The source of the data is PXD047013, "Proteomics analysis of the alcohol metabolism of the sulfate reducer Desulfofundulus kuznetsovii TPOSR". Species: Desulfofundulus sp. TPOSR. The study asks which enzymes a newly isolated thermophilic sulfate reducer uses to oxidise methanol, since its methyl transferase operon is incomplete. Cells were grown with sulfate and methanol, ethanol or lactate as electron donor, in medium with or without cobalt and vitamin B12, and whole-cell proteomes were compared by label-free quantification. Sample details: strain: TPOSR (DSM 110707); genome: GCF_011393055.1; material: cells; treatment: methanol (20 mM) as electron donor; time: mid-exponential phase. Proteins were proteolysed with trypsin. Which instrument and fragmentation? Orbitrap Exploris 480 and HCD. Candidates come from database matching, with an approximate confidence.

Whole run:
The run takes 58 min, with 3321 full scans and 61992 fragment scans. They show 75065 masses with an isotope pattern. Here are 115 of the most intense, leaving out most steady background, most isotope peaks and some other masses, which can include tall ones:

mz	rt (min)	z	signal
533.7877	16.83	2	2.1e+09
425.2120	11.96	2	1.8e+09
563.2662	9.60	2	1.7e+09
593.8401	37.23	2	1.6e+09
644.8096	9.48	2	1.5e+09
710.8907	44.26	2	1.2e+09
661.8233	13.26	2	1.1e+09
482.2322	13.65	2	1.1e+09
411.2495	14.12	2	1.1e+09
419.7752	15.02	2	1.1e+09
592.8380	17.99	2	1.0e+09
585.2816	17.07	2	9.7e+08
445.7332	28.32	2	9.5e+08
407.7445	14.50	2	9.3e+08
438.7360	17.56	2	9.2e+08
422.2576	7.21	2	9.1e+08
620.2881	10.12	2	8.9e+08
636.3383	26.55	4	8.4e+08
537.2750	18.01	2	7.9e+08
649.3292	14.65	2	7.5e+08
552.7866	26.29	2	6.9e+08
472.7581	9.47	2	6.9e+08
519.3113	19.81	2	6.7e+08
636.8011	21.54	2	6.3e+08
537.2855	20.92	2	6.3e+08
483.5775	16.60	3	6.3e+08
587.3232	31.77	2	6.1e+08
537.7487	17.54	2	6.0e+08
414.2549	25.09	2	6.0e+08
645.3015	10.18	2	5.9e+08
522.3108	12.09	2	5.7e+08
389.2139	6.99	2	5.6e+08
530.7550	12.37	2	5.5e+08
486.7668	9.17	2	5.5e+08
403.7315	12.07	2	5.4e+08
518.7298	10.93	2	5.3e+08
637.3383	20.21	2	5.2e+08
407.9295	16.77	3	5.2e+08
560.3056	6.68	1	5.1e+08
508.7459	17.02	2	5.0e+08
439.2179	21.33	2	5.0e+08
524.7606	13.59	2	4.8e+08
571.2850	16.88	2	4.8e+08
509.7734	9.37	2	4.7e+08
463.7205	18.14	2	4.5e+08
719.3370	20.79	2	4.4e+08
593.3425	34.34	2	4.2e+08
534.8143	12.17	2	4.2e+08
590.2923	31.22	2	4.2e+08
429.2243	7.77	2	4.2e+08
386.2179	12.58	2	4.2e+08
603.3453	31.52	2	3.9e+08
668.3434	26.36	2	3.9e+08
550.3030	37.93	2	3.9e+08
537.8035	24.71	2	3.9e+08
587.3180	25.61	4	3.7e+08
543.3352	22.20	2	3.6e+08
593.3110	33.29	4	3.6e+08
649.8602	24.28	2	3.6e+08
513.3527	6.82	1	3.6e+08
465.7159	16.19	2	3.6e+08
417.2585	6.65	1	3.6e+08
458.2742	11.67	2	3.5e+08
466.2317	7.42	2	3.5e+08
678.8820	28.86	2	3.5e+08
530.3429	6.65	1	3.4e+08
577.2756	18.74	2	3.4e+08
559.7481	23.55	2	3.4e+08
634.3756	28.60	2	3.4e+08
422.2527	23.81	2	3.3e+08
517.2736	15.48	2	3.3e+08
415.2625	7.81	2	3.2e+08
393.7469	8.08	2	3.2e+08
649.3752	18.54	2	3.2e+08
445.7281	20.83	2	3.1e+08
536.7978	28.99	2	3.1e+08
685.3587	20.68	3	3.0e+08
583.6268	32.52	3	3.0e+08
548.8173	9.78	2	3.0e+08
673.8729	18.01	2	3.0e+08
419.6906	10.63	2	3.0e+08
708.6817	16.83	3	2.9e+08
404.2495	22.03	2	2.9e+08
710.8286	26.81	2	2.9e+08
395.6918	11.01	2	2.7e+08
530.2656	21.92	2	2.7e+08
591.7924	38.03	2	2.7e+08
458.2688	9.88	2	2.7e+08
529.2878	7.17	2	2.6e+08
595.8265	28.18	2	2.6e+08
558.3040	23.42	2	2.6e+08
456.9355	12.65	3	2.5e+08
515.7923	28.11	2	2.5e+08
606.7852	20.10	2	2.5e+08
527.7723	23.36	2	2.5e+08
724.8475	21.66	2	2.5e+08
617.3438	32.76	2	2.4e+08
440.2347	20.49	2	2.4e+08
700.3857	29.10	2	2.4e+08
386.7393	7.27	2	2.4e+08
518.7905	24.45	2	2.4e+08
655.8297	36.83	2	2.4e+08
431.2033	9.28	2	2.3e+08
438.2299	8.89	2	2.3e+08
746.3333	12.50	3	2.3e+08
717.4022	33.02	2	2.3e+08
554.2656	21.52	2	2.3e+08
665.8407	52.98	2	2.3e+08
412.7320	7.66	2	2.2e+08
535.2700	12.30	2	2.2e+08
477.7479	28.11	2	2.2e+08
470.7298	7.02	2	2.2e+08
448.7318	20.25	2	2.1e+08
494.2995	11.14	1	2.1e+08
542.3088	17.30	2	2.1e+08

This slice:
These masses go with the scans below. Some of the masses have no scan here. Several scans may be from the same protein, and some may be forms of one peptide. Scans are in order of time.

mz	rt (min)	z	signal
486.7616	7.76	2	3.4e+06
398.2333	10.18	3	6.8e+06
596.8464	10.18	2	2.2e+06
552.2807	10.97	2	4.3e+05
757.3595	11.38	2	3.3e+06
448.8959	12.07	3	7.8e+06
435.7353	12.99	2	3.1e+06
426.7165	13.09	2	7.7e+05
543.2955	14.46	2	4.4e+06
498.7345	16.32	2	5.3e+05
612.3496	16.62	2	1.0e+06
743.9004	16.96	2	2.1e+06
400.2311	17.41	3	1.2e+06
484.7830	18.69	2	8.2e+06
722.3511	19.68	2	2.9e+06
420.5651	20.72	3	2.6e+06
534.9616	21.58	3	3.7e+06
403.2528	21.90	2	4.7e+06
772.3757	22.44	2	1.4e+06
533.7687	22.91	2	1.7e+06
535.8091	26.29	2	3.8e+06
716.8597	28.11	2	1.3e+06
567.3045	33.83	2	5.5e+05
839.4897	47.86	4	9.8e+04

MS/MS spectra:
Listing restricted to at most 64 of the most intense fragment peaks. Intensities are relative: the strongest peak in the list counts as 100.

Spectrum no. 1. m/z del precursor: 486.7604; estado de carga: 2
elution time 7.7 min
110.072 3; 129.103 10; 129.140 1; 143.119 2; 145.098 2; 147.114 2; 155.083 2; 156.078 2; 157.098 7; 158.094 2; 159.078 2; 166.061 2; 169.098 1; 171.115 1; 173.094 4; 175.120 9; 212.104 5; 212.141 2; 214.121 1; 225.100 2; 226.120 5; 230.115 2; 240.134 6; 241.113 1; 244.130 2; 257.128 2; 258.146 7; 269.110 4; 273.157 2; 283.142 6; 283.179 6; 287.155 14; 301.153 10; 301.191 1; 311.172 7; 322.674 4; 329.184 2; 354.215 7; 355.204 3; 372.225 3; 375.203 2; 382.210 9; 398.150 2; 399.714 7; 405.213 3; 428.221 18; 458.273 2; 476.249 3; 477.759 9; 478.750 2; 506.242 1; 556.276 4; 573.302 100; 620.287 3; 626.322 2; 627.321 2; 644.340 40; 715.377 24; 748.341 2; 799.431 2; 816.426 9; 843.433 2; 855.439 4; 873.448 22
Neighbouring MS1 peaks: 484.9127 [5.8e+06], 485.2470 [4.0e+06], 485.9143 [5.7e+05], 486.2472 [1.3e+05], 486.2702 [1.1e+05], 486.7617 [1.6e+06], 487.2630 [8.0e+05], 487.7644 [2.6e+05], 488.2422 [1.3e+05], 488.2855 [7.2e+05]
Rank 1: VGTAAPATER (confidence 99%)
Source protein: LysM domain-containing protein (SAMN02745219_03233, A0A1M6LT31, Desulfofundulus thermosubterraneus)
Marked peaks: 129.103 -> a2 | 145.098 -> int(TA-CO) | 155.083 -> int(TA-H2O) | 157.098 -> b2 | 158.094 -> y1-NH3 | 159.078 -> int(GT) | 169.098 -> int(AP) | 173.094 -> int(TA) | 175.120 -> y1 | 212.104 -> int(GTA-H2O) | 226.120 -> int(TAA-H2O) | 230.115 -> int(GTA) | 240.134 -> b3-H2O | 244.130 -> int(TAA) | 258.146 -> b3 | 287.155 -> y5++ | 301.153 -> int(GTAA) | 301.191 -> a4 | 311.172 -> b4-H2O | 322.674 -> y6++ | 329.184 -> b4 | 382.210 -> b5-H2O | 399.714 -> y8-H2O++ | 405.213 -> y3 | 428.221 -> y9-H2O++ | 476.249 -> y4 | 477.759 -> precursor-H2O++ | 556.276 -> y5-NH3 | 573.302 -> y5 | 644.340 -> y6 | 715.377 -> y7 | 816.426 -> y8 | 855.439 -> y9-H2O | 873.448 -> y9

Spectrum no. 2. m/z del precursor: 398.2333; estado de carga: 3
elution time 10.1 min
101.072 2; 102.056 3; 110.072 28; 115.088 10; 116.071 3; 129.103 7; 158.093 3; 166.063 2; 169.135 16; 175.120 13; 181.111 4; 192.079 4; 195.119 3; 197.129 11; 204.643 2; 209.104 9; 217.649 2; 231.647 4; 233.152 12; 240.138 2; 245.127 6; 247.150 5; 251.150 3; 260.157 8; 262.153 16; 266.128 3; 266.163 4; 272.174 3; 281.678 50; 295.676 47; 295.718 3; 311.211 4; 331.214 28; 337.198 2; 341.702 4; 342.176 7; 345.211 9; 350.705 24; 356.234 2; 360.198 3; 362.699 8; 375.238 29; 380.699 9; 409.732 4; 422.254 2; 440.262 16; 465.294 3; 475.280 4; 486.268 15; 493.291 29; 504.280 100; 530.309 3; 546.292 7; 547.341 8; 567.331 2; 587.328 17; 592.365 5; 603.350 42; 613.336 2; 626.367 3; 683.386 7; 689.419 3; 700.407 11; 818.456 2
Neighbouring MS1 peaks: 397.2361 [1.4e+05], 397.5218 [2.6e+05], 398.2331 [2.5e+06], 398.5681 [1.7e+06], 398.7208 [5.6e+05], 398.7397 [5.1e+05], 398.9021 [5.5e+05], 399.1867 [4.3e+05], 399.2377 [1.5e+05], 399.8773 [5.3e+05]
Rank 1: HKVGAPVEISR (confidence 99%)
Source protein: Homoserine dehydrogenase (SAMN02745219_03400, A0A1M6MCQ2, Desulfofundulus thermosubterraneus)
Marked peaks: 102.056 -> E immonium | 110.072 -> H immonium | 158.093 -> y1-NH3 | 169.135 -> int(PV-CO) | 175.120 -> y1 | 197.129 -> int(PV) | 245.127 -> y2-NH3 | 247.150 -> b5++ | 262.153 -> y2 | 266.163 -> b2 | 295.676 -> b6++ | 341.702 -> y6-H2O++ | 345.211 -> b7++ | 350.705 -> y6++ | 356.234 -> int(KVGA) | 375.238 -> y3 | 409.732 -> b8++ | 422.254 -> b4 | 465.294 -> a5 | 475.280 -> b5-H2O | 486.268 -> y4-H2O | 493.291 -> b5 | 504.280 -> y4 | 603.350 -> y5 | 689.419 -> b7 | 700.407 -> y6 | 818.456 -> b8

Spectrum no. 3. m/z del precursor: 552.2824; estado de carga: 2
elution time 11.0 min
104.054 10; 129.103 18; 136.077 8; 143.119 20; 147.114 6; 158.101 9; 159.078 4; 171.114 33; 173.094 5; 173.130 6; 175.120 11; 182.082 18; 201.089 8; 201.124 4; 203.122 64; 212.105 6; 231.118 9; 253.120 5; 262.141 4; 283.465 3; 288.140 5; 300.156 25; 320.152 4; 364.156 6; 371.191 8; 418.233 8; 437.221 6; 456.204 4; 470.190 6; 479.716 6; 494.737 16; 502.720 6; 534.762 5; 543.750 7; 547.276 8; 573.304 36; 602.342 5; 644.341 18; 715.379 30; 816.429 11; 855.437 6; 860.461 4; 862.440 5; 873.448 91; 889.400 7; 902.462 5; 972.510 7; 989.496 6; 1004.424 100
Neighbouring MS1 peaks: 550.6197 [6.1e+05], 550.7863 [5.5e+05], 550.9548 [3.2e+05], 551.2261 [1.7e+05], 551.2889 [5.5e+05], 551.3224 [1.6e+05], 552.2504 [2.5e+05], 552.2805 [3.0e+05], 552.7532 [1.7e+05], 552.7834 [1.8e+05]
Relative to scan 1, the neutral mass is about 131.04 Da heavier. The peaks in common include scan 1's y1, y5, y6, y7, y8 and y9. Moved by the same mass: scan 1's b2 to 288.140 (b3 here).
Rank 1: MVGTAAPATER (confidence 99%)
Source protein: LysM domain-containing protein (SAMN02745219_03233, A0A1M6LT31, Desulfofundulus thermosubterraneus)
Marked peaks: 104.054 -> M immonium | 159.078 -> int(GT) | 173.094 -> int(TA) | 175.120 -> y1 | 203.122 -> a2 | 231.118 -> b2 | 288.140 -> b3 | 573.304 -> y5 | 644.341 -> y6 | 715.379 -> y7 | 816.429 -> y8 | 855.437 -> y9-H2O | 873.448 -> y9 | 972.510 -> y10

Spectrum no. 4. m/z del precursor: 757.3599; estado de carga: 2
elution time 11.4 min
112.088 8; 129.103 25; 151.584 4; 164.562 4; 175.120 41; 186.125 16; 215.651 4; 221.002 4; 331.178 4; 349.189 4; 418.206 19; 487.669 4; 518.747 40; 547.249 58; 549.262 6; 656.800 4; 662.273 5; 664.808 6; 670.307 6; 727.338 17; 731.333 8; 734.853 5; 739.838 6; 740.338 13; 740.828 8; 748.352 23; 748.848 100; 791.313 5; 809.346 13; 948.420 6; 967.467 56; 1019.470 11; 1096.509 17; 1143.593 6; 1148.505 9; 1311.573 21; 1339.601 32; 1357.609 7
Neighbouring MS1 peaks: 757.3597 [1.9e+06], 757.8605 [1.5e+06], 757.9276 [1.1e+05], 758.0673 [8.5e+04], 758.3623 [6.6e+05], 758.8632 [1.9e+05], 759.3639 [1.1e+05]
Rank 1: GKYEARFDENER (confidence 99%)
Source protein: Uncharacterized protein (SAMN02745219_02948, A0A1M6KQQ0, Desulfofundulus thermosubterraneus)
Marked peaks: 112.088 -> R-NH3 immonium | 175.120 -> y1 | 186.125 -> b2 | 331.178 -> b3-H2O | 349.189 -> b3 | 418.206 -> y3 | 518.747 -> y8++ | 547.249 -> y4 | 549.262 -> b5 | 662.273 -> y5 | 664.808 -> y10++ | 670.307 -> b11++ | 748.352 -> precursor-H2O++ | 748.848 -> precursor-NH3++ | 809.346 -> y6 | 948.420 -> y7-NH3 | 967.467 -> b8 | 1019.470 -> y8-NH3 | 1096.509 -> b9 | 1148.505 -> y9-NH3 | 1311.573 -> y10-NH3 | 1339.601 -> b11

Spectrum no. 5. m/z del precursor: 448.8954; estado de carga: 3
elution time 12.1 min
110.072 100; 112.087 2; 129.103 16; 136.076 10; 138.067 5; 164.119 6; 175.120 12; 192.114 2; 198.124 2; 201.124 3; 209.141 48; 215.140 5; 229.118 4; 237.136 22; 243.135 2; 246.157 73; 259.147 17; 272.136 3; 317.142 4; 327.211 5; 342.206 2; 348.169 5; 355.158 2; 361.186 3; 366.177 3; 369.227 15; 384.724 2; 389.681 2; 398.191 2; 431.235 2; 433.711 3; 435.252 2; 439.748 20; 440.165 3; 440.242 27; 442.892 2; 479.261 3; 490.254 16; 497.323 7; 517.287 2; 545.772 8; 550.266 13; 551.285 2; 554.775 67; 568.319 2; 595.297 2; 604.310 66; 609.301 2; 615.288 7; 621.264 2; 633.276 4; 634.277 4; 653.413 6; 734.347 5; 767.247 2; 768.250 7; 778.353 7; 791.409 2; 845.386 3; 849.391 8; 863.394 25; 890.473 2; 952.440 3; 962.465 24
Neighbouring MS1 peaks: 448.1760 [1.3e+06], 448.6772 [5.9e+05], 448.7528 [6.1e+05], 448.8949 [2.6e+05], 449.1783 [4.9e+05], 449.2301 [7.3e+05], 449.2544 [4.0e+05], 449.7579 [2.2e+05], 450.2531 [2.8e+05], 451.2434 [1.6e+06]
Rank 1: HVELAYDRDAR (confidence 99%)
Source protein: Uncharacterized protein (SAMN02745219_02948, A0A1M6KQQ0, Desulfofundulus thermosubterraneus)
Marked peaks: 110.072 -> H immonium | 112.087 -> R-NH3 immonium | 136.076 -> Y immonium | 175.120 -> y1 | 201.124 -> int(VE-CO) | 209.141 -> a2 | 215.140 -> int(EL-CO) | 229.118 -> int(VE) | 237.136 -> b2 | 243.135 -> int(EL) | 246.157 -> y2 | 259.147 -> y4++ | 272.136 -> int(DR) | 342.206 -> int(VEL) | 348.169 -> b3-H2O | 361.186 -> y3 | 366.177 -> b3 | 389.681 -> y6-NH3++ | 398.191 -> y6++ | 433.711 -> y7++ | 442.892 -> precursor-H2O+++ | 479.261 -> b4 | 490.254 -> y8++ | 517.287 -> y4 | 545.772 -> y9-H2O++ | 550.266 -> b9++ | 554.775 -> y9++ | 604.310 -> y10++ | 615.288 -> y5-NH3 | 778.353 -> y6-NH3 | 849.391 -> y7-NH3

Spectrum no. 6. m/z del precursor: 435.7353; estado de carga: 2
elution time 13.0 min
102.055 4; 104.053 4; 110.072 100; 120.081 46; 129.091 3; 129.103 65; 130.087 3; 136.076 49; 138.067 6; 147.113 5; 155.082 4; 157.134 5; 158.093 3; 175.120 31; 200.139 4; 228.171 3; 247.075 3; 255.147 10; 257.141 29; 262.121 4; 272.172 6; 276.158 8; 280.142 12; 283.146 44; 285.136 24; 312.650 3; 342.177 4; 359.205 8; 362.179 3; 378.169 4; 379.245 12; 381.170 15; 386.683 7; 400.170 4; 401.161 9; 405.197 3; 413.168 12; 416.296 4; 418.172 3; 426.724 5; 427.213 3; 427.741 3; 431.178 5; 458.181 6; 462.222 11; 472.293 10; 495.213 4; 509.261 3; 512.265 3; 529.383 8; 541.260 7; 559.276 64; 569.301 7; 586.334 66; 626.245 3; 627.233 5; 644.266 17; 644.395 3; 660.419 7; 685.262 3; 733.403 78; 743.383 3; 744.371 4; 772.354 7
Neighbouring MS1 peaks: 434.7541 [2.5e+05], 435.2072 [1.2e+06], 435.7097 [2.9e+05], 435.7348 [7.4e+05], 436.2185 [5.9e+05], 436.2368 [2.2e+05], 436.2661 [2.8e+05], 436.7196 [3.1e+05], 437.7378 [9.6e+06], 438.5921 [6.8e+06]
Rank 1: HFNISPR (confidence 99%)
Source protein: Uncharacterized protein (SAMN02745219_02948, A0A1M6KQQ0, Desulfofundulus thermosubterraneus)
Marked peaks: 110.072 -> H immonium | 120.081 -> F immonium | 158.093 -> y1-NH3 | 175.120 -> y1 | 255.147 -> y2-NH3 | 257.141 -> a2 | 262.121 -> int(FN) | 272.172 -> y2 | 285.136 -> b2 | 342.177 -> y3-NH3 | 359.205 -> y3 | 381.170 -> b3-H2O | 472.293 -> y4 | 512.265 -> b4 | 569.301 -> y5-NH3 | 586.334 -> y5 | 733.403 -> y6

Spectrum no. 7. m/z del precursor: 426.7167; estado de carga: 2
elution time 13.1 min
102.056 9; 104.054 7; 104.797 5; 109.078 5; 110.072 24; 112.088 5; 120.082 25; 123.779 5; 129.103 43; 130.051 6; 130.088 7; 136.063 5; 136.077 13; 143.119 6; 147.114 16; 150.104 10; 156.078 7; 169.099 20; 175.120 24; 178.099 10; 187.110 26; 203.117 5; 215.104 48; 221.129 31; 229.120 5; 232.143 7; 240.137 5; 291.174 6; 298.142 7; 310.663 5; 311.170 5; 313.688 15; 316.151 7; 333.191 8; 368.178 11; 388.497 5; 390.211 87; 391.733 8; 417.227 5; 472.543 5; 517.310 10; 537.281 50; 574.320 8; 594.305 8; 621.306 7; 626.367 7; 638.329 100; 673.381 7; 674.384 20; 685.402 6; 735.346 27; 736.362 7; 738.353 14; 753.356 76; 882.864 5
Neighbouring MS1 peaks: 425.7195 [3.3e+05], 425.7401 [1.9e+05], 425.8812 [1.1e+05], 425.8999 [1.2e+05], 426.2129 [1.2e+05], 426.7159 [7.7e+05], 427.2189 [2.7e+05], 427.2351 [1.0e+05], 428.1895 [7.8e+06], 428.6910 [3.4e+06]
Rank 1: VDTFGTGR (confidence 99%)
Source protein: S-adenosylmethionine synthase (metK, A0A1M6I210, Desulfofundulus thermosubterraneus)
Marked peaks: 112.088 -> R-NH3 immonium | 120.082 -> F immonium | 175.120 -> y1 | 187.110 -> a2 | 215.104 -> b2 | 232.143 -> y2 | 298.142 -> b3-H2O | 310.663 -> y6-H2O++ | 316.151 -> b3 | 333.191 -> y3 | 368.178 -> y7-H2O++ | 390.211 -> y4 | 537.281 -> y5 | 621.306 -> y6-NH3 | 638.329 -> y6 | 735.346 -> y7-H2O | 753.356 -> y7

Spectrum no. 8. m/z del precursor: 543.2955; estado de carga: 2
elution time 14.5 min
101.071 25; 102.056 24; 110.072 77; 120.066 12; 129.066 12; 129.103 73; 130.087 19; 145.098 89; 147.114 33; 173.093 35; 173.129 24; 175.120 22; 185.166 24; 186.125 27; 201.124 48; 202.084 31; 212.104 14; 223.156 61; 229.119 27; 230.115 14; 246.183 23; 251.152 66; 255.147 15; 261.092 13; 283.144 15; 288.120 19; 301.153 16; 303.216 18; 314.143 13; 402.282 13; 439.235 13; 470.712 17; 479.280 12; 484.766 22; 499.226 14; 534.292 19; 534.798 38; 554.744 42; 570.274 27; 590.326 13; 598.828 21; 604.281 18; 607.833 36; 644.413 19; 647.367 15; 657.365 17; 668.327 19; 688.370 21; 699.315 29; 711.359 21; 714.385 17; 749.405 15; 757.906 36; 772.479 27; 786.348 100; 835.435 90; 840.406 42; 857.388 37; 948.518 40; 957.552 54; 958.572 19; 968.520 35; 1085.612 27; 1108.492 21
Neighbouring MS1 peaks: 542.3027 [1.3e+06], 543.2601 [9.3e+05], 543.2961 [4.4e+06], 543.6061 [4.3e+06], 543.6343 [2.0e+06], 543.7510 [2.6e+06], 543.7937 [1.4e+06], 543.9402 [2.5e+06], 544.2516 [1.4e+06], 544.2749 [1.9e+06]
Rank 1: HLFNAGAEVK (confidence 99%)
Source protein: Bifunctional NAD(P)H-hydrate repair enzyme (nnrD, A0A1M6AN88, Desulfofundulus thermosubterraneus)
Marked peaks: 102.056 -> E immonium | 110.072 -> H immonium | 129.103 -> y1-H2O | 130.087 -> y1-NH3 | 147.114 -> y1 | 223.156 -> a2 | 246.183 -> y2 | 251.152 -> b2 | 534.292 -> precursor-H2O++ | 688.370 -> y7 | 711.359 -> b7 | 835.435 -> y8 | 840.406 -> b8 | 948.518 -> y9
Probable second peptide in the scan: ISNVEQGQQELVKR/3 at m/z 543.30, with 175.120 -> y1 | 201.124 -> b2 | 303.216 -> y2 | 402.282 -> y3 | 644.413 -> y5 | 957.552 -> y8 | 1085.612 -> y9

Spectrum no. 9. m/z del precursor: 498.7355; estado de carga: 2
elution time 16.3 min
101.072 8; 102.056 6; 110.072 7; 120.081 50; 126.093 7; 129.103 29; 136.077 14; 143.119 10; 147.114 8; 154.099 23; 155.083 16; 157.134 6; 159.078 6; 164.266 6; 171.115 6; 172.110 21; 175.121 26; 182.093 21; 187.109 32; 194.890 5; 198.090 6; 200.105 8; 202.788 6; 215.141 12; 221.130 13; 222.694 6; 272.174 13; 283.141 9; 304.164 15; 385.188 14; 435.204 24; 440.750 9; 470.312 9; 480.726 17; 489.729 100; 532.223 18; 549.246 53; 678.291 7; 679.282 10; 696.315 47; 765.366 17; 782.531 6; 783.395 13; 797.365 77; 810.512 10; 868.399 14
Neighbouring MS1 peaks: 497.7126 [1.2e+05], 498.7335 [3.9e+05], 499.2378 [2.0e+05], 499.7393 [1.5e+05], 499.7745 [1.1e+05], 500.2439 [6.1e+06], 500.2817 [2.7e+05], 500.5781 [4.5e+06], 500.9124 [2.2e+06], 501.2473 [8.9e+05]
Rank 1: QATFNMER (confidence 99%)
Source protein: DNA helicase/exodeoxyribonuclease V, subunit B (SAMN02745219_01957, A0A1M6HA41, Desulfofundulus thermosubterraneus)
Marked peaks: 101.072 -> a1 | 102.056 -> E immonium | 120.081 -> F immonium | 172.110 -> a2 | 175.121 -> y1 | 182.093 -> b2-H2O | 200.105 -> b2 | 283.141 -> b3-H2O | 304.164 -> y2 | 435.204 -> y3 | 489.729 -> precursor-H2O++ | 532.223 -> y4-NH3 | 549.246 -> y4 | 679.282 -> y5-NH3 | 696.315 -> y5 | 797.365 -> y6 | 868.399 -> y7

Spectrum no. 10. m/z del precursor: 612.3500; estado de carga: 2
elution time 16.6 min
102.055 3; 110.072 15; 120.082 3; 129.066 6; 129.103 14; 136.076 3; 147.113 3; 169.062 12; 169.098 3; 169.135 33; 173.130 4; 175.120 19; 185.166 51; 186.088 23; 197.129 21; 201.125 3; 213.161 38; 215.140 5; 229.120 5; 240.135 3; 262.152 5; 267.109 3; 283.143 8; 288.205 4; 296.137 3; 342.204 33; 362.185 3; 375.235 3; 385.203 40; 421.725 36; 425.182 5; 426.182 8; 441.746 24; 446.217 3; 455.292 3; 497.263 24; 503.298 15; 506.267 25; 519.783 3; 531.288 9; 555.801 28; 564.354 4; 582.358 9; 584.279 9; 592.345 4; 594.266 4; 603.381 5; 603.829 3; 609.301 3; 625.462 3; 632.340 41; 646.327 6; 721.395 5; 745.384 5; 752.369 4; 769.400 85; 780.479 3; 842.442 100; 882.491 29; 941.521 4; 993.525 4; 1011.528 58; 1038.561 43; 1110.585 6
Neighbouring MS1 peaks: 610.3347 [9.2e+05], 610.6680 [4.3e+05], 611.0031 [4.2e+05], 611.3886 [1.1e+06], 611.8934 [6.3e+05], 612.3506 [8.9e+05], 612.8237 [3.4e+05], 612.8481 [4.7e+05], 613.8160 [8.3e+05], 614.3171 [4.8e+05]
Rank 1: LVEIHEQLSR (confidence 90%)
Source protein: ABC transporter ATP-binding protein (SAMN02745219_01112, A0A1M6E5T2, Desulfofundulus thermosubterraneus)
Marked peaks: 102.055 -> E immonium | 110.072 -> H immonium | 173.130 -> int(LS-CO) | 175.120 -> y1 | 185.166 -> a2 | 201.125 -> int(LS) | 213.161 -> b2 | 229.120 -> int(VE) | 262.152 -> y2 | 267.109 -> int(HE) | 342.204 -> b3 | 375.235 -> y3 | 385.203 -> y6++ | 441.746 -> y7++ | 455.292 -> b4 | 497.263 -> y8-H2O++ | 503.298 -> y4 | 506.267 -> y8++ | 555.801 -> y9++ | 564.354 -> a5 | 592.345 -> b5 | 603.829 -> precursor-NH3++ | 632.340 -> y5 | 721.395 -> b6 | 752.369 -> y6-NH3 | 769.400 -> y6 | 882.491 -> y7 | 993.525 -> y8-H2O | 1011.528 -> y8 | 1110.585 -> y9

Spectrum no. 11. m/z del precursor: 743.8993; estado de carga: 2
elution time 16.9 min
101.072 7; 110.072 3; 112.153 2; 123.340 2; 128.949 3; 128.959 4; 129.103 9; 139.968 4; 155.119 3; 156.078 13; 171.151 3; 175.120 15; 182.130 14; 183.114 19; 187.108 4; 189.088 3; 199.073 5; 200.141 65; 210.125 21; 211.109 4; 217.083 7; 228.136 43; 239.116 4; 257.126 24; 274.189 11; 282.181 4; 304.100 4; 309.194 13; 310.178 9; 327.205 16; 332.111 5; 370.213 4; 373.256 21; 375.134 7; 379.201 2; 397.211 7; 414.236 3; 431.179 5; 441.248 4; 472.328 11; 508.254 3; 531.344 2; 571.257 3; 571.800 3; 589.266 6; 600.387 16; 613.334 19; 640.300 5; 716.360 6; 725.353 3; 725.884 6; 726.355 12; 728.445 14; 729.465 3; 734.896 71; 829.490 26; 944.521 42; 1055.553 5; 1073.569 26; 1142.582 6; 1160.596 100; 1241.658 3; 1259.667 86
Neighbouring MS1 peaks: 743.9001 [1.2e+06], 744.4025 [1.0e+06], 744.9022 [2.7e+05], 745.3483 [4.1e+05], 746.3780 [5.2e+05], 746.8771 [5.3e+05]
Rank 1: QVVSEDTQQVVVR (confidence 99%)
Source protein: LysM domain-containing protein (SAMN02745219_03233, A0A1M6LT31, Desulfofundulus thermosubterraneus)
Marked peaks: 101.072 -> a1 | 175.120 -> y1 | 187.108 -> int(VS) | 189.088 -> int(SE-CO) | 199.073 -> int(SE-H2O) | 200.141 -> a2 | 210.125 -> b2-H2O | 211.109 -> b2-NH3 | 217.083 -> int(SE) | 228.136 -> b2 | 257.126 -> int(QQ) | 274.189 -> y2 | 309.194 -> b3-H2O | 310.178 -> b3-NH3 | 327.205 -> b3 | 332.111 -> int(SED) | 373.256 -> y3 | 397.211 -> b4-NH3 | 414.236 -> b4 | 431.179 -> int(VSED) | 472.328 -> y4 | 571.800 -> y10-H2O++ | 600.387 -> y5 | 640.300 -> b6-H2O | 728.445 -> y6 | 734.896 -> precursor-H2O++ | 829.490 -> y7 | 944.521 -> y8 | 1055.553 -> y9-H2O | 1073.569 -> y9 | 1142.582 -> y10-H2O | 1160.596 -> y10 | 1241.658 -> y11-H2O | 1259.667 -> y11

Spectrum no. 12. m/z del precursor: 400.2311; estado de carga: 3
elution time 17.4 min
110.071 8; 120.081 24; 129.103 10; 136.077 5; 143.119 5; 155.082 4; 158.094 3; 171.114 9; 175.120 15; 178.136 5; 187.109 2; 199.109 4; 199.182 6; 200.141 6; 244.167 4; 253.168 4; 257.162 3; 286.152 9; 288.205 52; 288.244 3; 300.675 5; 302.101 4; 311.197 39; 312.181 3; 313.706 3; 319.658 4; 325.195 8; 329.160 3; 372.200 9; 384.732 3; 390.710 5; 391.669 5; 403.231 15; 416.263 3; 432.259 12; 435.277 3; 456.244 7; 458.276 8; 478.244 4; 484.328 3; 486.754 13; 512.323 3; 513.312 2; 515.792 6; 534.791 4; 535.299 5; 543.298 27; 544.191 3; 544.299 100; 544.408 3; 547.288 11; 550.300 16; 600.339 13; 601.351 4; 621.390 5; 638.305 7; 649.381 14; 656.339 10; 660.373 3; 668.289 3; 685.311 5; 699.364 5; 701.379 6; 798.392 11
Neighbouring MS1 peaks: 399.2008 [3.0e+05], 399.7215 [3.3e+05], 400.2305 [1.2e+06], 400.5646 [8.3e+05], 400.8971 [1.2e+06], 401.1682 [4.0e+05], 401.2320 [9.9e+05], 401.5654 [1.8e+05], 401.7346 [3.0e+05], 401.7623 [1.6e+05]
Rank 1: LIREHFDLR (confidence 99%)
Source protein: S-adenosylmethionine synthase (metK, A0A1M6I210, Desulfofundulus thermosubterraneus)
Marked peaks: 110.071 -> H immonium | 120.081 -> F immonium | 158.094 -> y1-NH3 | 175.120 -> y1 | 199.182 -> a2 | 288.205 -> y2 | 325.195 -> b5++ | 403.231 -> y3 | 456.244 -> b7++ | 478.244 -> y7-NH3++ | 484.328 -> a4 | 486.754 -> y7++ | 512.323 -> b4 | 534.791 -> y8-NH3++ | 543.298 -> y8++ | 550.300 -> y4 | 621.390 -> a5 | 649.381 -> b5 | 798.392 -> y6-H2O

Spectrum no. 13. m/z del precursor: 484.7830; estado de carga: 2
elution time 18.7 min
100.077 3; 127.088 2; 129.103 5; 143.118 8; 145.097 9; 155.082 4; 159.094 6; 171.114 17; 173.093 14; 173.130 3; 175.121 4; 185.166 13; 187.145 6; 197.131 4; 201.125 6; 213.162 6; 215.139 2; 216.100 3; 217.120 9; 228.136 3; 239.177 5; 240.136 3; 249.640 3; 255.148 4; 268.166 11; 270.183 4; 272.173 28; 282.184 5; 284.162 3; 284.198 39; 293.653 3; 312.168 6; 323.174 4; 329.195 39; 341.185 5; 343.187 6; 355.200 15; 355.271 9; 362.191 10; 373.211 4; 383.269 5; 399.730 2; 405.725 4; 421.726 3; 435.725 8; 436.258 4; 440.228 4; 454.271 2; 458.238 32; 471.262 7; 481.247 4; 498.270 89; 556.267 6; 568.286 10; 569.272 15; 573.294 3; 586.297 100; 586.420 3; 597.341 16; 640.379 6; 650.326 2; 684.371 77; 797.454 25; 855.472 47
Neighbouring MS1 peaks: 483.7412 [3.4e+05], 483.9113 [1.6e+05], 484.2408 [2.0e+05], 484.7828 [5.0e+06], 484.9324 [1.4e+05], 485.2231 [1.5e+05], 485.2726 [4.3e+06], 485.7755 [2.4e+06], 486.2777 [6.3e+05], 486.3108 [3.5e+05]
Rank 1: LGLVQEPGR (confidence 98%)
Source protein: Bifunctional NAD(P)H-hydrate repair enzyme (nnrD, A0A1M6AN88, Desulfofundulus thermosubterraneus)
Marked peaks: 127.088 -> int(PG-CO) | 143.118 -> a2 | 155.082 -> int(PG) | 171.114 -> b2 | 175.121 -> y1 | 185.166 -> int(LV-CO) | 213.162 -> int(LV) | 228.136 -> int(VQ) | 270.183 -> int(GLV) | 284.198 -> b3 | 293.653 -> y5++ | 312.168 -> y3-NH3 | 329.195 -> y3 | 343.187 -> y6++ | 355.271 -> a4 | 383.269 -> b4 | 399.730 -> y7++ | 440.228 -> y4-H2O | 458.238 -> y4 | 568.286 -> y5-H2O | 569.272 -> y5-NH3 | 586.297 -> y5 | 855.472 -> y8

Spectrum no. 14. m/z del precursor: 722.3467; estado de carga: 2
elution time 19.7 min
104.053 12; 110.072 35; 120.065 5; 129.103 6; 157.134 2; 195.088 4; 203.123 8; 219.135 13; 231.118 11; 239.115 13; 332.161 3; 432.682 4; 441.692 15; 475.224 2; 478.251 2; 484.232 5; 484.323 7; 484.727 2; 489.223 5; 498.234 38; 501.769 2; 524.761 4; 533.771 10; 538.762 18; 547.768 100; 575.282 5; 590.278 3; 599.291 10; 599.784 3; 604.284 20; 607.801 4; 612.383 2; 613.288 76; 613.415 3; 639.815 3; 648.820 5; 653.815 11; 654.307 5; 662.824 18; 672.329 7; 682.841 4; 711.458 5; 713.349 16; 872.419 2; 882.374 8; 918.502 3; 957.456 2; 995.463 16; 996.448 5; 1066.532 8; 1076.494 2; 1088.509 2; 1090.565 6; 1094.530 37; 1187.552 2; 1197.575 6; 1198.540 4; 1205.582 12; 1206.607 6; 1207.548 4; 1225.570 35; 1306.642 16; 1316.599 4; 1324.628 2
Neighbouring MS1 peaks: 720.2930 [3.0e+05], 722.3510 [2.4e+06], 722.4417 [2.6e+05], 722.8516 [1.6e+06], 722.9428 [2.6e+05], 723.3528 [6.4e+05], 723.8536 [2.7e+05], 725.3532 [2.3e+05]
Rank 1: HTDGDRAEIVMVT (confidence 90%)
Source protein: Homoserine dehydrogenase (SAMN02745219_03400, A0A1M6MCQ2, Desulfofundulus thermosubterraneus)
Marked peaks: 104.053 -> M immonium | 110.072 -> H immonium | 120.065 -> y1 | 203.123 -> int(VM-CO) | 219.135 -> y2 | 231.118 -> int(VM) | 239.115 -> b2 | 332.161 -> y3-H2O | 432.682 -> b8-H2O++ | 441.692 -> b8++ | 489.223 -> b9-H2O++ | 498.234 -> b9++ | 538.762 -> b10-H2O++ | 547.768 -> b10++ | 604.284 -> b11-H2O++ | 613.288 -> b11++ | 653.815 -> y12++ | 654.307 -> b12-NH3++ | 662.824 -> b12++ | 713.349 -> precursor-H2O++ | 882.374 -> b8 | 918.502 -> y8 | 995.463 -> b9 | 1066.532 -> a10 | 1090.565 -> y10 | 1094.530 -> b10 | 1197.575 -> a11 | 1205.582 -> y11 | 1207.548 -> b11-H2O | 1225.570 -> b11 | 1306.642 -> y12 | 1324.628 -> b12

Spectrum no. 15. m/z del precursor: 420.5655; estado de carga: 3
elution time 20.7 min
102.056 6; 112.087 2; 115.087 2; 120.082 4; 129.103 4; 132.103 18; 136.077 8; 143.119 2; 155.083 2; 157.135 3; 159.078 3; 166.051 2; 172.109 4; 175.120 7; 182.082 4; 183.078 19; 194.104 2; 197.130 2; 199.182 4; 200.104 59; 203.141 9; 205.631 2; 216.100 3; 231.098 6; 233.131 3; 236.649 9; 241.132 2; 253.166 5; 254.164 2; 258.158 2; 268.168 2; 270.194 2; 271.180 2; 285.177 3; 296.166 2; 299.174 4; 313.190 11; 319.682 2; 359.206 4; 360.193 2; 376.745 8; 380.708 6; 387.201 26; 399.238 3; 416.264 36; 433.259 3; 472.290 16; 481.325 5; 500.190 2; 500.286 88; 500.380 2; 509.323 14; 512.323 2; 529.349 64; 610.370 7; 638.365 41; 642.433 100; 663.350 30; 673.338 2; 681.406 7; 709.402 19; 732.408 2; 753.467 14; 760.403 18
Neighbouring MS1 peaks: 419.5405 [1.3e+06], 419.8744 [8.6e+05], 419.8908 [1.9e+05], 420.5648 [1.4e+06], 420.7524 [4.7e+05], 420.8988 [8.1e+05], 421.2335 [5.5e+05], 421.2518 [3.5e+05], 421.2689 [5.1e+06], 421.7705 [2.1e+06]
Rank 1: TRELPYLRPD (confidence 75%); or TREIPYLRPD (confidence 20%)
The I/L forms fit the peaks equally well.
Source protein: S-adenosylmethionine synthase (metK, A0A1M6I210, Desulfofundulus thermosubterraneus)
Marked peaks, assuming the first: 102.056 -> E immonium | 112.087 -> R-NH3 immonium | 136.077 -> Y immonium | 194.104 -> b3++ | 231.098 -> y2 | 241.132 -> b2-NH3 | 258.158 -> b2 | 299.174 -> b5++ | 359.206 -> a3 | 380.708 -> b6++ | 387.201 -> b3 | 399.238 -> int(REL) | 433.259 -> int(YLR) | 472.290 -> a4 | 500.286 -> b4 | 663.350 -> y5 | 732.408 -> a6 | 760.403 -> b6

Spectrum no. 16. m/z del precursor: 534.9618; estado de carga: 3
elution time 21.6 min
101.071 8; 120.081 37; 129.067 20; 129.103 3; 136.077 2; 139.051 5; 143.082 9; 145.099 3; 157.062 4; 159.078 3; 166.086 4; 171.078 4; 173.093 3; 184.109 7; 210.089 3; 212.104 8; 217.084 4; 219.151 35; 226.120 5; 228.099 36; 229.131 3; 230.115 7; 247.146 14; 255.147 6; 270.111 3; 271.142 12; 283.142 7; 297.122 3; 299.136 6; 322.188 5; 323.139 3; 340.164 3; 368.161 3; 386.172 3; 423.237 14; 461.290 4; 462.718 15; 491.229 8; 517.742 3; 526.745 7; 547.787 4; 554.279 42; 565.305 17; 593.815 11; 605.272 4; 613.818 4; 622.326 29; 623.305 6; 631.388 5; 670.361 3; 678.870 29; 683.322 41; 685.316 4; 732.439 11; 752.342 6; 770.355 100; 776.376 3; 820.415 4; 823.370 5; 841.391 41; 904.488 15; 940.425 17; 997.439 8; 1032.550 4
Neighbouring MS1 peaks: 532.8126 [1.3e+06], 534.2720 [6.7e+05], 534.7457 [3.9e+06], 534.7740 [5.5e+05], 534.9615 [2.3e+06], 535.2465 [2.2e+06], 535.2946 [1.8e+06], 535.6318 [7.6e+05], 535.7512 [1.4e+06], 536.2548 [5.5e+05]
Rank 1: FVIGGPQGDTGLTGRK (confidence 99%)
Source protein: S-adenosylmethionine synthase (metK, A0A1M6I210, Desulfofundulus thermosubterraneus)
Marked peaks: 101.071 -> Q immonium | 120.081 -> F immonium | 129.103 -> y1-H2O | 212.104 -> int(GGP) | 219.151 -> a2 | 247.146 -> b2 | 283.142 -> int(GPQ) | 340.164 -> int(GGPQ) | 461.290 -> y4 | 565.305 -> y11++ | 593.815 -> y12++ | 613.818 -> y13-NH3++ | 622.326 -> y13++ | 631.388 -> y6 | 670.361 -> y14-NH3++ | 678.870 -> y14++ | 732.439 -> y7 | 904.488 -> y9 | 1032.550 -> y10

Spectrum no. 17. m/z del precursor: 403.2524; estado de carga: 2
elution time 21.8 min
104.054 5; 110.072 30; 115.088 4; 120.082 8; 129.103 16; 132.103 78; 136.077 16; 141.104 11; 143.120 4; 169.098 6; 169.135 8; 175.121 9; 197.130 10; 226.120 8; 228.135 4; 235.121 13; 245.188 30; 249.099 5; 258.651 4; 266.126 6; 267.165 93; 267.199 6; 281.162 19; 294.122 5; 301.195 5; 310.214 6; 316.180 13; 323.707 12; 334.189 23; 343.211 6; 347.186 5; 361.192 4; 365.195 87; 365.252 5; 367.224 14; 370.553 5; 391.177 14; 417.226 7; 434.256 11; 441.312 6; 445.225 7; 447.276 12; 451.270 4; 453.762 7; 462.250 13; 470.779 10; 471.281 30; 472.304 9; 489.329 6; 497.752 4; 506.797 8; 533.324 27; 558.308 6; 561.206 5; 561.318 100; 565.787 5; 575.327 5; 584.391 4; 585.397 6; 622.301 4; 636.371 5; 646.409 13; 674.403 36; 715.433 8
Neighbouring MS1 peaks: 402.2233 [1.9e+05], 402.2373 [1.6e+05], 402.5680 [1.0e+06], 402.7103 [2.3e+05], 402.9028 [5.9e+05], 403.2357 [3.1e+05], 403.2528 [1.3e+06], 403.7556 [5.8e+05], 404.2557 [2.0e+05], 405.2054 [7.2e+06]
Rank 1: VQHPVLL (confidence 90%)
Source protein: 3-deoxy-D-arabinoheptulosonate-7-phosphate synthase (SAMN02745219_02015, A0A1M6HH68, Desulfofundulus thermosubterraneus)
Marked peaks: 110.072 -> H immonium | 132.103 -> y1 | 169.135 -> int(PV-CO) | 197.130 -> int(PV) | 228.135 -> b2 | 235.121 -> int(HP) | 245.188 -> y2 | 266.126 -> int(QH) | 281.162 -> b5++ | 310.214 -> int(PVL) | 334.189 -> int(HPV) | 347.186 -> b3-H2O | 365.195 -> b3 | 434.256 -> a4 | 441.312 -> y4 | 445.225 -> b4-NH3 | 447.276 -> int(HPVL) | 462.250 -> b4 | 533.324 -> a5 | 561.318 -> b5 | 646.409 -> a6 | 674.403 -> b6

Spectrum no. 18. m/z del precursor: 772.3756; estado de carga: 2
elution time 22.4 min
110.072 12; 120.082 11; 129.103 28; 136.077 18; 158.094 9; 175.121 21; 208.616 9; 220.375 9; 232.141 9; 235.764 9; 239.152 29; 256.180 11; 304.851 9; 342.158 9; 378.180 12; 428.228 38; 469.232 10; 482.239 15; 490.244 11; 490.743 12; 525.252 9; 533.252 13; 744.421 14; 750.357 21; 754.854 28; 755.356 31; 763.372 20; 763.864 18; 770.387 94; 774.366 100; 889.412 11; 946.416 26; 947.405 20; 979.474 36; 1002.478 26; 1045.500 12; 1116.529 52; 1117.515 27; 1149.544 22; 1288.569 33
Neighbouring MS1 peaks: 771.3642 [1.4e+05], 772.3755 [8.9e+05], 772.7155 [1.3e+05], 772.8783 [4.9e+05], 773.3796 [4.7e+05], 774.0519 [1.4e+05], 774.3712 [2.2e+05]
Rank 1: VRGDAVGDTMFYGR (confidence 99%)
Source protein: Homoserine dehydrogenase (SAMN02745219_03400, A0A1M6MCQ2, Desulfofundulus thermosubterraneus)
Marked peaks: 120.082 -> F immonium | 136.077 -> Y immonium | 158.094 -> y1-NH3 | 175.121 -> y1 | 232.141 -> y2 | 239.152 -> b2-NH3 | 256.180 -> b2 | 378.180 -> y3-NH3 | 428.228 -> b4 | 482.239 -> b5-NH3 | 525.252 -> y4-NH3 | 763.372 -> precursor-H2O++ | 763.864 -> precursor-NH3++ | 770.387 -> b8 | 774.366 -> y6 | 946.416 -> y8 | 1002.478 -> b10 | 1116.529 -> y10 | 1149.544 -> b11 | 1288.569 -> y12

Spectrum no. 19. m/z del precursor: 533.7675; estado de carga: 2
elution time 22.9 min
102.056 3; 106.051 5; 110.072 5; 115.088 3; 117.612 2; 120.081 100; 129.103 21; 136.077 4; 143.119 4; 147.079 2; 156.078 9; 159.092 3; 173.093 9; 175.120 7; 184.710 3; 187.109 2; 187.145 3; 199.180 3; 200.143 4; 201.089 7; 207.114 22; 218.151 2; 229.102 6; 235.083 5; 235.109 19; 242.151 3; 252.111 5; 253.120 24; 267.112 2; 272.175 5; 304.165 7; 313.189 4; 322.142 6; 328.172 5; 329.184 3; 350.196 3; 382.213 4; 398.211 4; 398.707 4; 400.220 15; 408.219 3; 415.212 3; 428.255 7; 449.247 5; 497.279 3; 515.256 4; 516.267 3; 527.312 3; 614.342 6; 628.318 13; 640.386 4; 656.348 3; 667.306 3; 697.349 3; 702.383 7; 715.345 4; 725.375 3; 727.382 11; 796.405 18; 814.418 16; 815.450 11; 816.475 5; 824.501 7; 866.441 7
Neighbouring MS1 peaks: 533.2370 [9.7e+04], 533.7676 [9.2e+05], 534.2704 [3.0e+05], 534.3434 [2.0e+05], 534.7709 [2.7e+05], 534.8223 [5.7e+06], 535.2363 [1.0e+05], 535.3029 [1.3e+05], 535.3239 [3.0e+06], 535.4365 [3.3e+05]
Rank 1: AEKAPMVSFS (confidence 99%)
Source protein: Uncharacterized protein (SAMN02745219_02948, A0A1M6KQQ0, Desulfofundulus thermosubterraneus)
Marked peaks: 102.056 -> E immonium | 106.051 -> y1 | 120.081 -> F immonium | 173.093 -> a2 | 187.109 -> int(VS) | 200.143 -> int(KA) | 201.089 -> b2 | 229.102 -> int(PM) | 235.109 -> y2-H2O | 253.120 -> y2 | 322.142 -> y3-H2O | 328.172 -> int(PMV) | 329.184 -> b3 | 382.213 -> b4-H2O | 398.707 -> b8-H2O++ | 400.220 -> b4 | 497.279 -> b5 | 628.318 -> b6 | 667.306 -> y6 | 727.382 -> b7 | 796.405 -> b8-H2O | 814.418 -> b8 | 866.441 -> y8

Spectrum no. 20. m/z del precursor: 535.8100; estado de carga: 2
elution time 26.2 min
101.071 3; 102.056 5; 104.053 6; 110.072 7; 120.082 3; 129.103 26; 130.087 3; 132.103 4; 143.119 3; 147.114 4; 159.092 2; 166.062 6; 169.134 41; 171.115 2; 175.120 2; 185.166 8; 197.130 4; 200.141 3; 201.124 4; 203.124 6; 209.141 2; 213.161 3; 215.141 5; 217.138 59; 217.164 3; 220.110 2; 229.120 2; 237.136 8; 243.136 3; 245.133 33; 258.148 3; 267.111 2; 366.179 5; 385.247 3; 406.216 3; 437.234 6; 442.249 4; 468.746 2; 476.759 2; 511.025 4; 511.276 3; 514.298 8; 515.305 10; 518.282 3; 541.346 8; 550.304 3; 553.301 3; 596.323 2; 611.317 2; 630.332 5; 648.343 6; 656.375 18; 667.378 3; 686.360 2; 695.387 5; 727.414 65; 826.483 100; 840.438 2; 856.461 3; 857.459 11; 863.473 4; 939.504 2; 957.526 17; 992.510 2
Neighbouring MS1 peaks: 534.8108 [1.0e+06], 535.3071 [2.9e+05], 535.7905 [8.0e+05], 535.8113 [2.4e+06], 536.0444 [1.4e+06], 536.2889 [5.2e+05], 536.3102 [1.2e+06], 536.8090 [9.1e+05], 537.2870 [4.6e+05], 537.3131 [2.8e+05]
Rank 1: LMVADRPGVL (confidence 99%)
Source protein: Homoserine dehydrogenase (SAMN02745219_03400, A0A1M6MCQ2, Desulfofundulus thermosubterraneus)
Marked peaks: 104.053 -> M immonium | 132.103 -> y1 | 143.119 -> int(VA-CO) | 171.115 -> int(VA) | 213.161 -> y2-H2O | 217.138 -> a2 | 245.133 -> b2 | 385.247 -> y4 | 541.346 -> y5 | 656.375 -> y6 | 686.360 -> b6 | 727.414 -> y7 | 826.483 -> y8 | 840.438 -> b8 | 939.504 -> b9 | 957.526 -> y9

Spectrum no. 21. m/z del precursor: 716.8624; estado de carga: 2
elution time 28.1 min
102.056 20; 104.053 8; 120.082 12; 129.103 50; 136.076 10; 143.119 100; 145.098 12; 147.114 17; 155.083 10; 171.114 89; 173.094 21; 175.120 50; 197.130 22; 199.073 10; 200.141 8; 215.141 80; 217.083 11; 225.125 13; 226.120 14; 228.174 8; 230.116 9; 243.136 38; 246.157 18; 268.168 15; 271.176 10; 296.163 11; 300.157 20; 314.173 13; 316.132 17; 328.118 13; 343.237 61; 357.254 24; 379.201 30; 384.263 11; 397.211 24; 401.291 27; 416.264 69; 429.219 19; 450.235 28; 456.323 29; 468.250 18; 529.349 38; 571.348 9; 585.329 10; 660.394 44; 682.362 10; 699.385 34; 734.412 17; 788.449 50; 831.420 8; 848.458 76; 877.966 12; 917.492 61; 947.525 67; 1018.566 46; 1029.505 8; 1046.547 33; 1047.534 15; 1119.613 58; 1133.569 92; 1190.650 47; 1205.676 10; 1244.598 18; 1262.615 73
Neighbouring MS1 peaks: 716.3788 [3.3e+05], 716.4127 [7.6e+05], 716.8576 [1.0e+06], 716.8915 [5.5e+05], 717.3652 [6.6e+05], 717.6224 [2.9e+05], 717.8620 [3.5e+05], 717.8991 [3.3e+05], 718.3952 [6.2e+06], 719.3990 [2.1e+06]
Rank 1: AVESEEQMLGLAR (confidence 99%)
Source protein: 3-deoxy-D-arabinoheptulosonate-7-phosphate synthase (SAMN02745219_02015, A0A1M6HH68, Desulfofundulus thermosubterraneus)
Marked peaks: 102.056 -> E immonium | 104.053 -> M immonium | 143.119 -> a2 | 171.114 -> b2 | 175.120 -> y1 | 199.073 -> int(ES-H2O) | 217.083 -> int(ES) | 246.157 -> y2 | 300.157 -> b3 | 416.264 -> y4 | 529.349 -> y5 | 660.394 -> y6 | 788.449 -> y7 | 917.492 -> y8 | 1029.505 -> y9-NH3 | 1133.569 -> y10 | 1244.598 -> y11-H2O | 1262.615 -> y11

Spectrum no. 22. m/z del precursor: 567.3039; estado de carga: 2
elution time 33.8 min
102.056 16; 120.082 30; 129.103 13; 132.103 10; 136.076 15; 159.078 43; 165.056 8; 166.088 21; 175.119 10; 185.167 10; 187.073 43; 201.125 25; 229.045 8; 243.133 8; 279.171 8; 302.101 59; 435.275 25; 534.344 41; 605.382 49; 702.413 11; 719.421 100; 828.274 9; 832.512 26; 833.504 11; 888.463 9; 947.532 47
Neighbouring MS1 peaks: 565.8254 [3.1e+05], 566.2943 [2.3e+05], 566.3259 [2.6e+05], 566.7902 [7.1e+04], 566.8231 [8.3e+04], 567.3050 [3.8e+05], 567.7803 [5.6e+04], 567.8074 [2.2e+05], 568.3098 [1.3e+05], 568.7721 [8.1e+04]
Rank 1: GEDLNAVRLF (confidence 99%)
Source protein: Bifunctional NAD(P)H-hydrate repair enzyme (nnrD, A0A1M6AN88, Desulfofundulus thermosubterraneus)
Marked peaks: 102.056 -> E immonium | 120.082 -> F immonium | 159.078 -> a2 | 166.088 -> y1 | 187.073 -> b2 | 279.171 -> y2 | 302.101 -> b3 | 435.275 -> y3 | 534.344 -> y4 | 605.382 -> y5 | 719.421 -> y6 | 832.512 -> y7 | 947.532 -> y8

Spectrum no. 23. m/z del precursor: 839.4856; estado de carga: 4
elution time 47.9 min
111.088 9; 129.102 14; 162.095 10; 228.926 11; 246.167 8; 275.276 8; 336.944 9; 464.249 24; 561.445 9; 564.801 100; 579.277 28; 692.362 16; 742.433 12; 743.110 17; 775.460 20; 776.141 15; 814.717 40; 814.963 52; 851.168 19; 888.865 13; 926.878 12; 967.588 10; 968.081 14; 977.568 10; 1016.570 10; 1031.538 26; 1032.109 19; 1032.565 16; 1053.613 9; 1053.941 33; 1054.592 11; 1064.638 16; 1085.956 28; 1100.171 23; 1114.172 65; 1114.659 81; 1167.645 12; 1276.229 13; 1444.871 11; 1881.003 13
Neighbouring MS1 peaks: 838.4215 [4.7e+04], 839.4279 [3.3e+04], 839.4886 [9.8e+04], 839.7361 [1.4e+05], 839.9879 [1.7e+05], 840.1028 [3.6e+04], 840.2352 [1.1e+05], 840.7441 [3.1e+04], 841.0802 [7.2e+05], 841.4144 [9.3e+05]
Rank 1: VPLDQIREDLIEKVVRPIIPPELLN[+0.9840]STTR (confidence 90%)
Source protein: S-adenosylmethionine synthase (metK, A0A1M6I210, Desulfofundulus thermosubterraneus)
Marked peaks: 464.249 -> y4 | 564.801 -> y10++ | 579.277 -> y5 | 692.362 -> y6 | 743.110 -> b19+++ | 775.460 -> b20+++ | 814.717 -> y28++++ | 814.963 -> y28++++ iso1 | 967.588 -> y17++ | 968.081 -> y17++ iso1 | 977.568 -> y25+++ | 1031.538 -> y9 | 1032.109 -> y18++ | 1053.613 -> y27+++ | 1053.941 -> y27+++ iso1 | 1085.956 -> y28+++ | 1114.172 -> b19++

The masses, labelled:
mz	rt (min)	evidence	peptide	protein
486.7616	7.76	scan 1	VGTAAPATER	LysM domain-containing protein (A0A1M6LT31)
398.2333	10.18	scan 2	HKVGAPVEISR	Homoserine dehydrogenase (A0A1M6MCQ2)
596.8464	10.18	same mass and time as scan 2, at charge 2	HKVGAPVEISR	Homoserine dehydrogenase (A0A1M6MCQ2)
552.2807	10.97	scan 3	MVGTAAPATER	LysM domain-containing protein (A0A1M6LT31)
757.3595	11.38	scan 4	GKYEARFDENER	Uncharacterized protein (A0A1M6KQQ0)
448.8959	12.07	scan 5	HVELAYDRDAR	Uncharacterized protein (A0A1M6KQQ0)
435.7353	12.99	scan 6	HFNISPR	Uncharacterized protein (A0A1M6KQQ0)
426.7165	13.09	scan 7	VDTFGTGR	metK
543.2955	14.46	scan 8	HLFNAGAEVK	nnrD
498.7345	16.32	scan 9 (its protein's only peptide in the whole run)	QATFNMER	DNA helicase/exodeoxyribonuclease V, subunit B (A0A1M6HA41) (rests on one peptide)
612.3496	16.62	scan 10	LVEIHEQLSR	ABC transporter ATP-binding protein (A0A1M6E5T2)
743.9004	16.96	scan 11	QVVSEDTQQVVVR	LysM domain-containing protein (A0A1M6LT31)
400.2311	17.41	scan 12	LIREHFDLR	metK
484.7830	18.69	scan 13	LGLVQEPGR	nnrD
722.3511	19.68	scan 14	HTDGDRAEIVMVT	Homoserine dehydrogenase (A0A1M6MCQ2)
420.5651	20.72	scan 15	TRELPYLRPD (I or L uncertain)	metK
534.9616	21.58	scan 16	FVIGGPQGDTGLTGRK	metK
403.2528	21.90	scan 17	VQHPVLL	3-deoxy-D-arabinoheptulosonate-7-phosphate synthase (A0A1M6HH68)
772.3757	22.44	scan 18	VRGDAVGDTMFYGR	Homoserine dehydrogenase (A0A1M6MCQ2)
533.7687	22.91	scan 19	AEKAPMVSFS	Uncharacterized protein (A0A1M6KQQ0)
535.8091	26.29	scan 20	LMVADRPGVL	Homoserine dehydrogenase (A0A1M6MCQ2)
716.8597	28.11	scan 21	AVESEEQMLGLAR	3-deoxy-D-arabinoheptulosonate-7-phosphate synthase (A0A1M6HH68)
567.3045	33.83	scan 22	GEDLNAVRLF	nnrD
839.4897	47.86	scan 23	VPLDQIREDLIEKVVRPIIPPELLN[+0.9840]STTR	metK

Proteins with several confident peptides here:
- Scans 1, 3 and 11: 3 peptides of LysM domain-containing protein (SAMN02745219_03233, A0A1M6LT31, Desulfofundulus thermosubterraneus). These scans cover residues 1-11 and 16-28 of its 514 residues.
- Scans 2, 14, 18 and 20: 4 peptides of Homoserine dehydrogenase (SAMN02745219_03400, A0A1M6MCQ2, Desulfofundulus thermosubterraneus). These scans cover residues 32-42, 287-300, 354-363 and 384-396 of its 429 residues.
- Scans 4, 5, 6 and 19: 4 peptides of Uncharacterized protein (SAMN02745219_02948, A0A1M6KQQ0, Desulfofundulus thermosubterraneus). These scans cover residues 13-22, 40-50 and 77-95 of its 108 residues.
- Scans 7, 12, 15, 16 and 23: 5 peptides of S-adenosylmethionine synthase (metK, A0A1M6I210, Desulfofundulus thermosubterraneus). These scans cover residues 166-175, 205-233, 242-257, 324-331 and 340-348 of its 396 residues.
- Scans 8, 13 and 22: 3 peptides of Bifunctional NAD(P)H-hydrate repair enzyme (nnrD, A0A1M6AN88, Desulfofundulus thermosubterraneus). These scans cover residues 70-79, 113-122 and 194-202 of its 519 residues.
- Scans 17 and 21: 2 peptides of 3-deoxy-D-arabinoheptulosonate-7-phosphate synthase (SAMN02745219_02015, A0A1M6HH68, Desulfofundulus thermosubterraneus). These scans cover residues 38-50 and 135-141 of its 273 residues.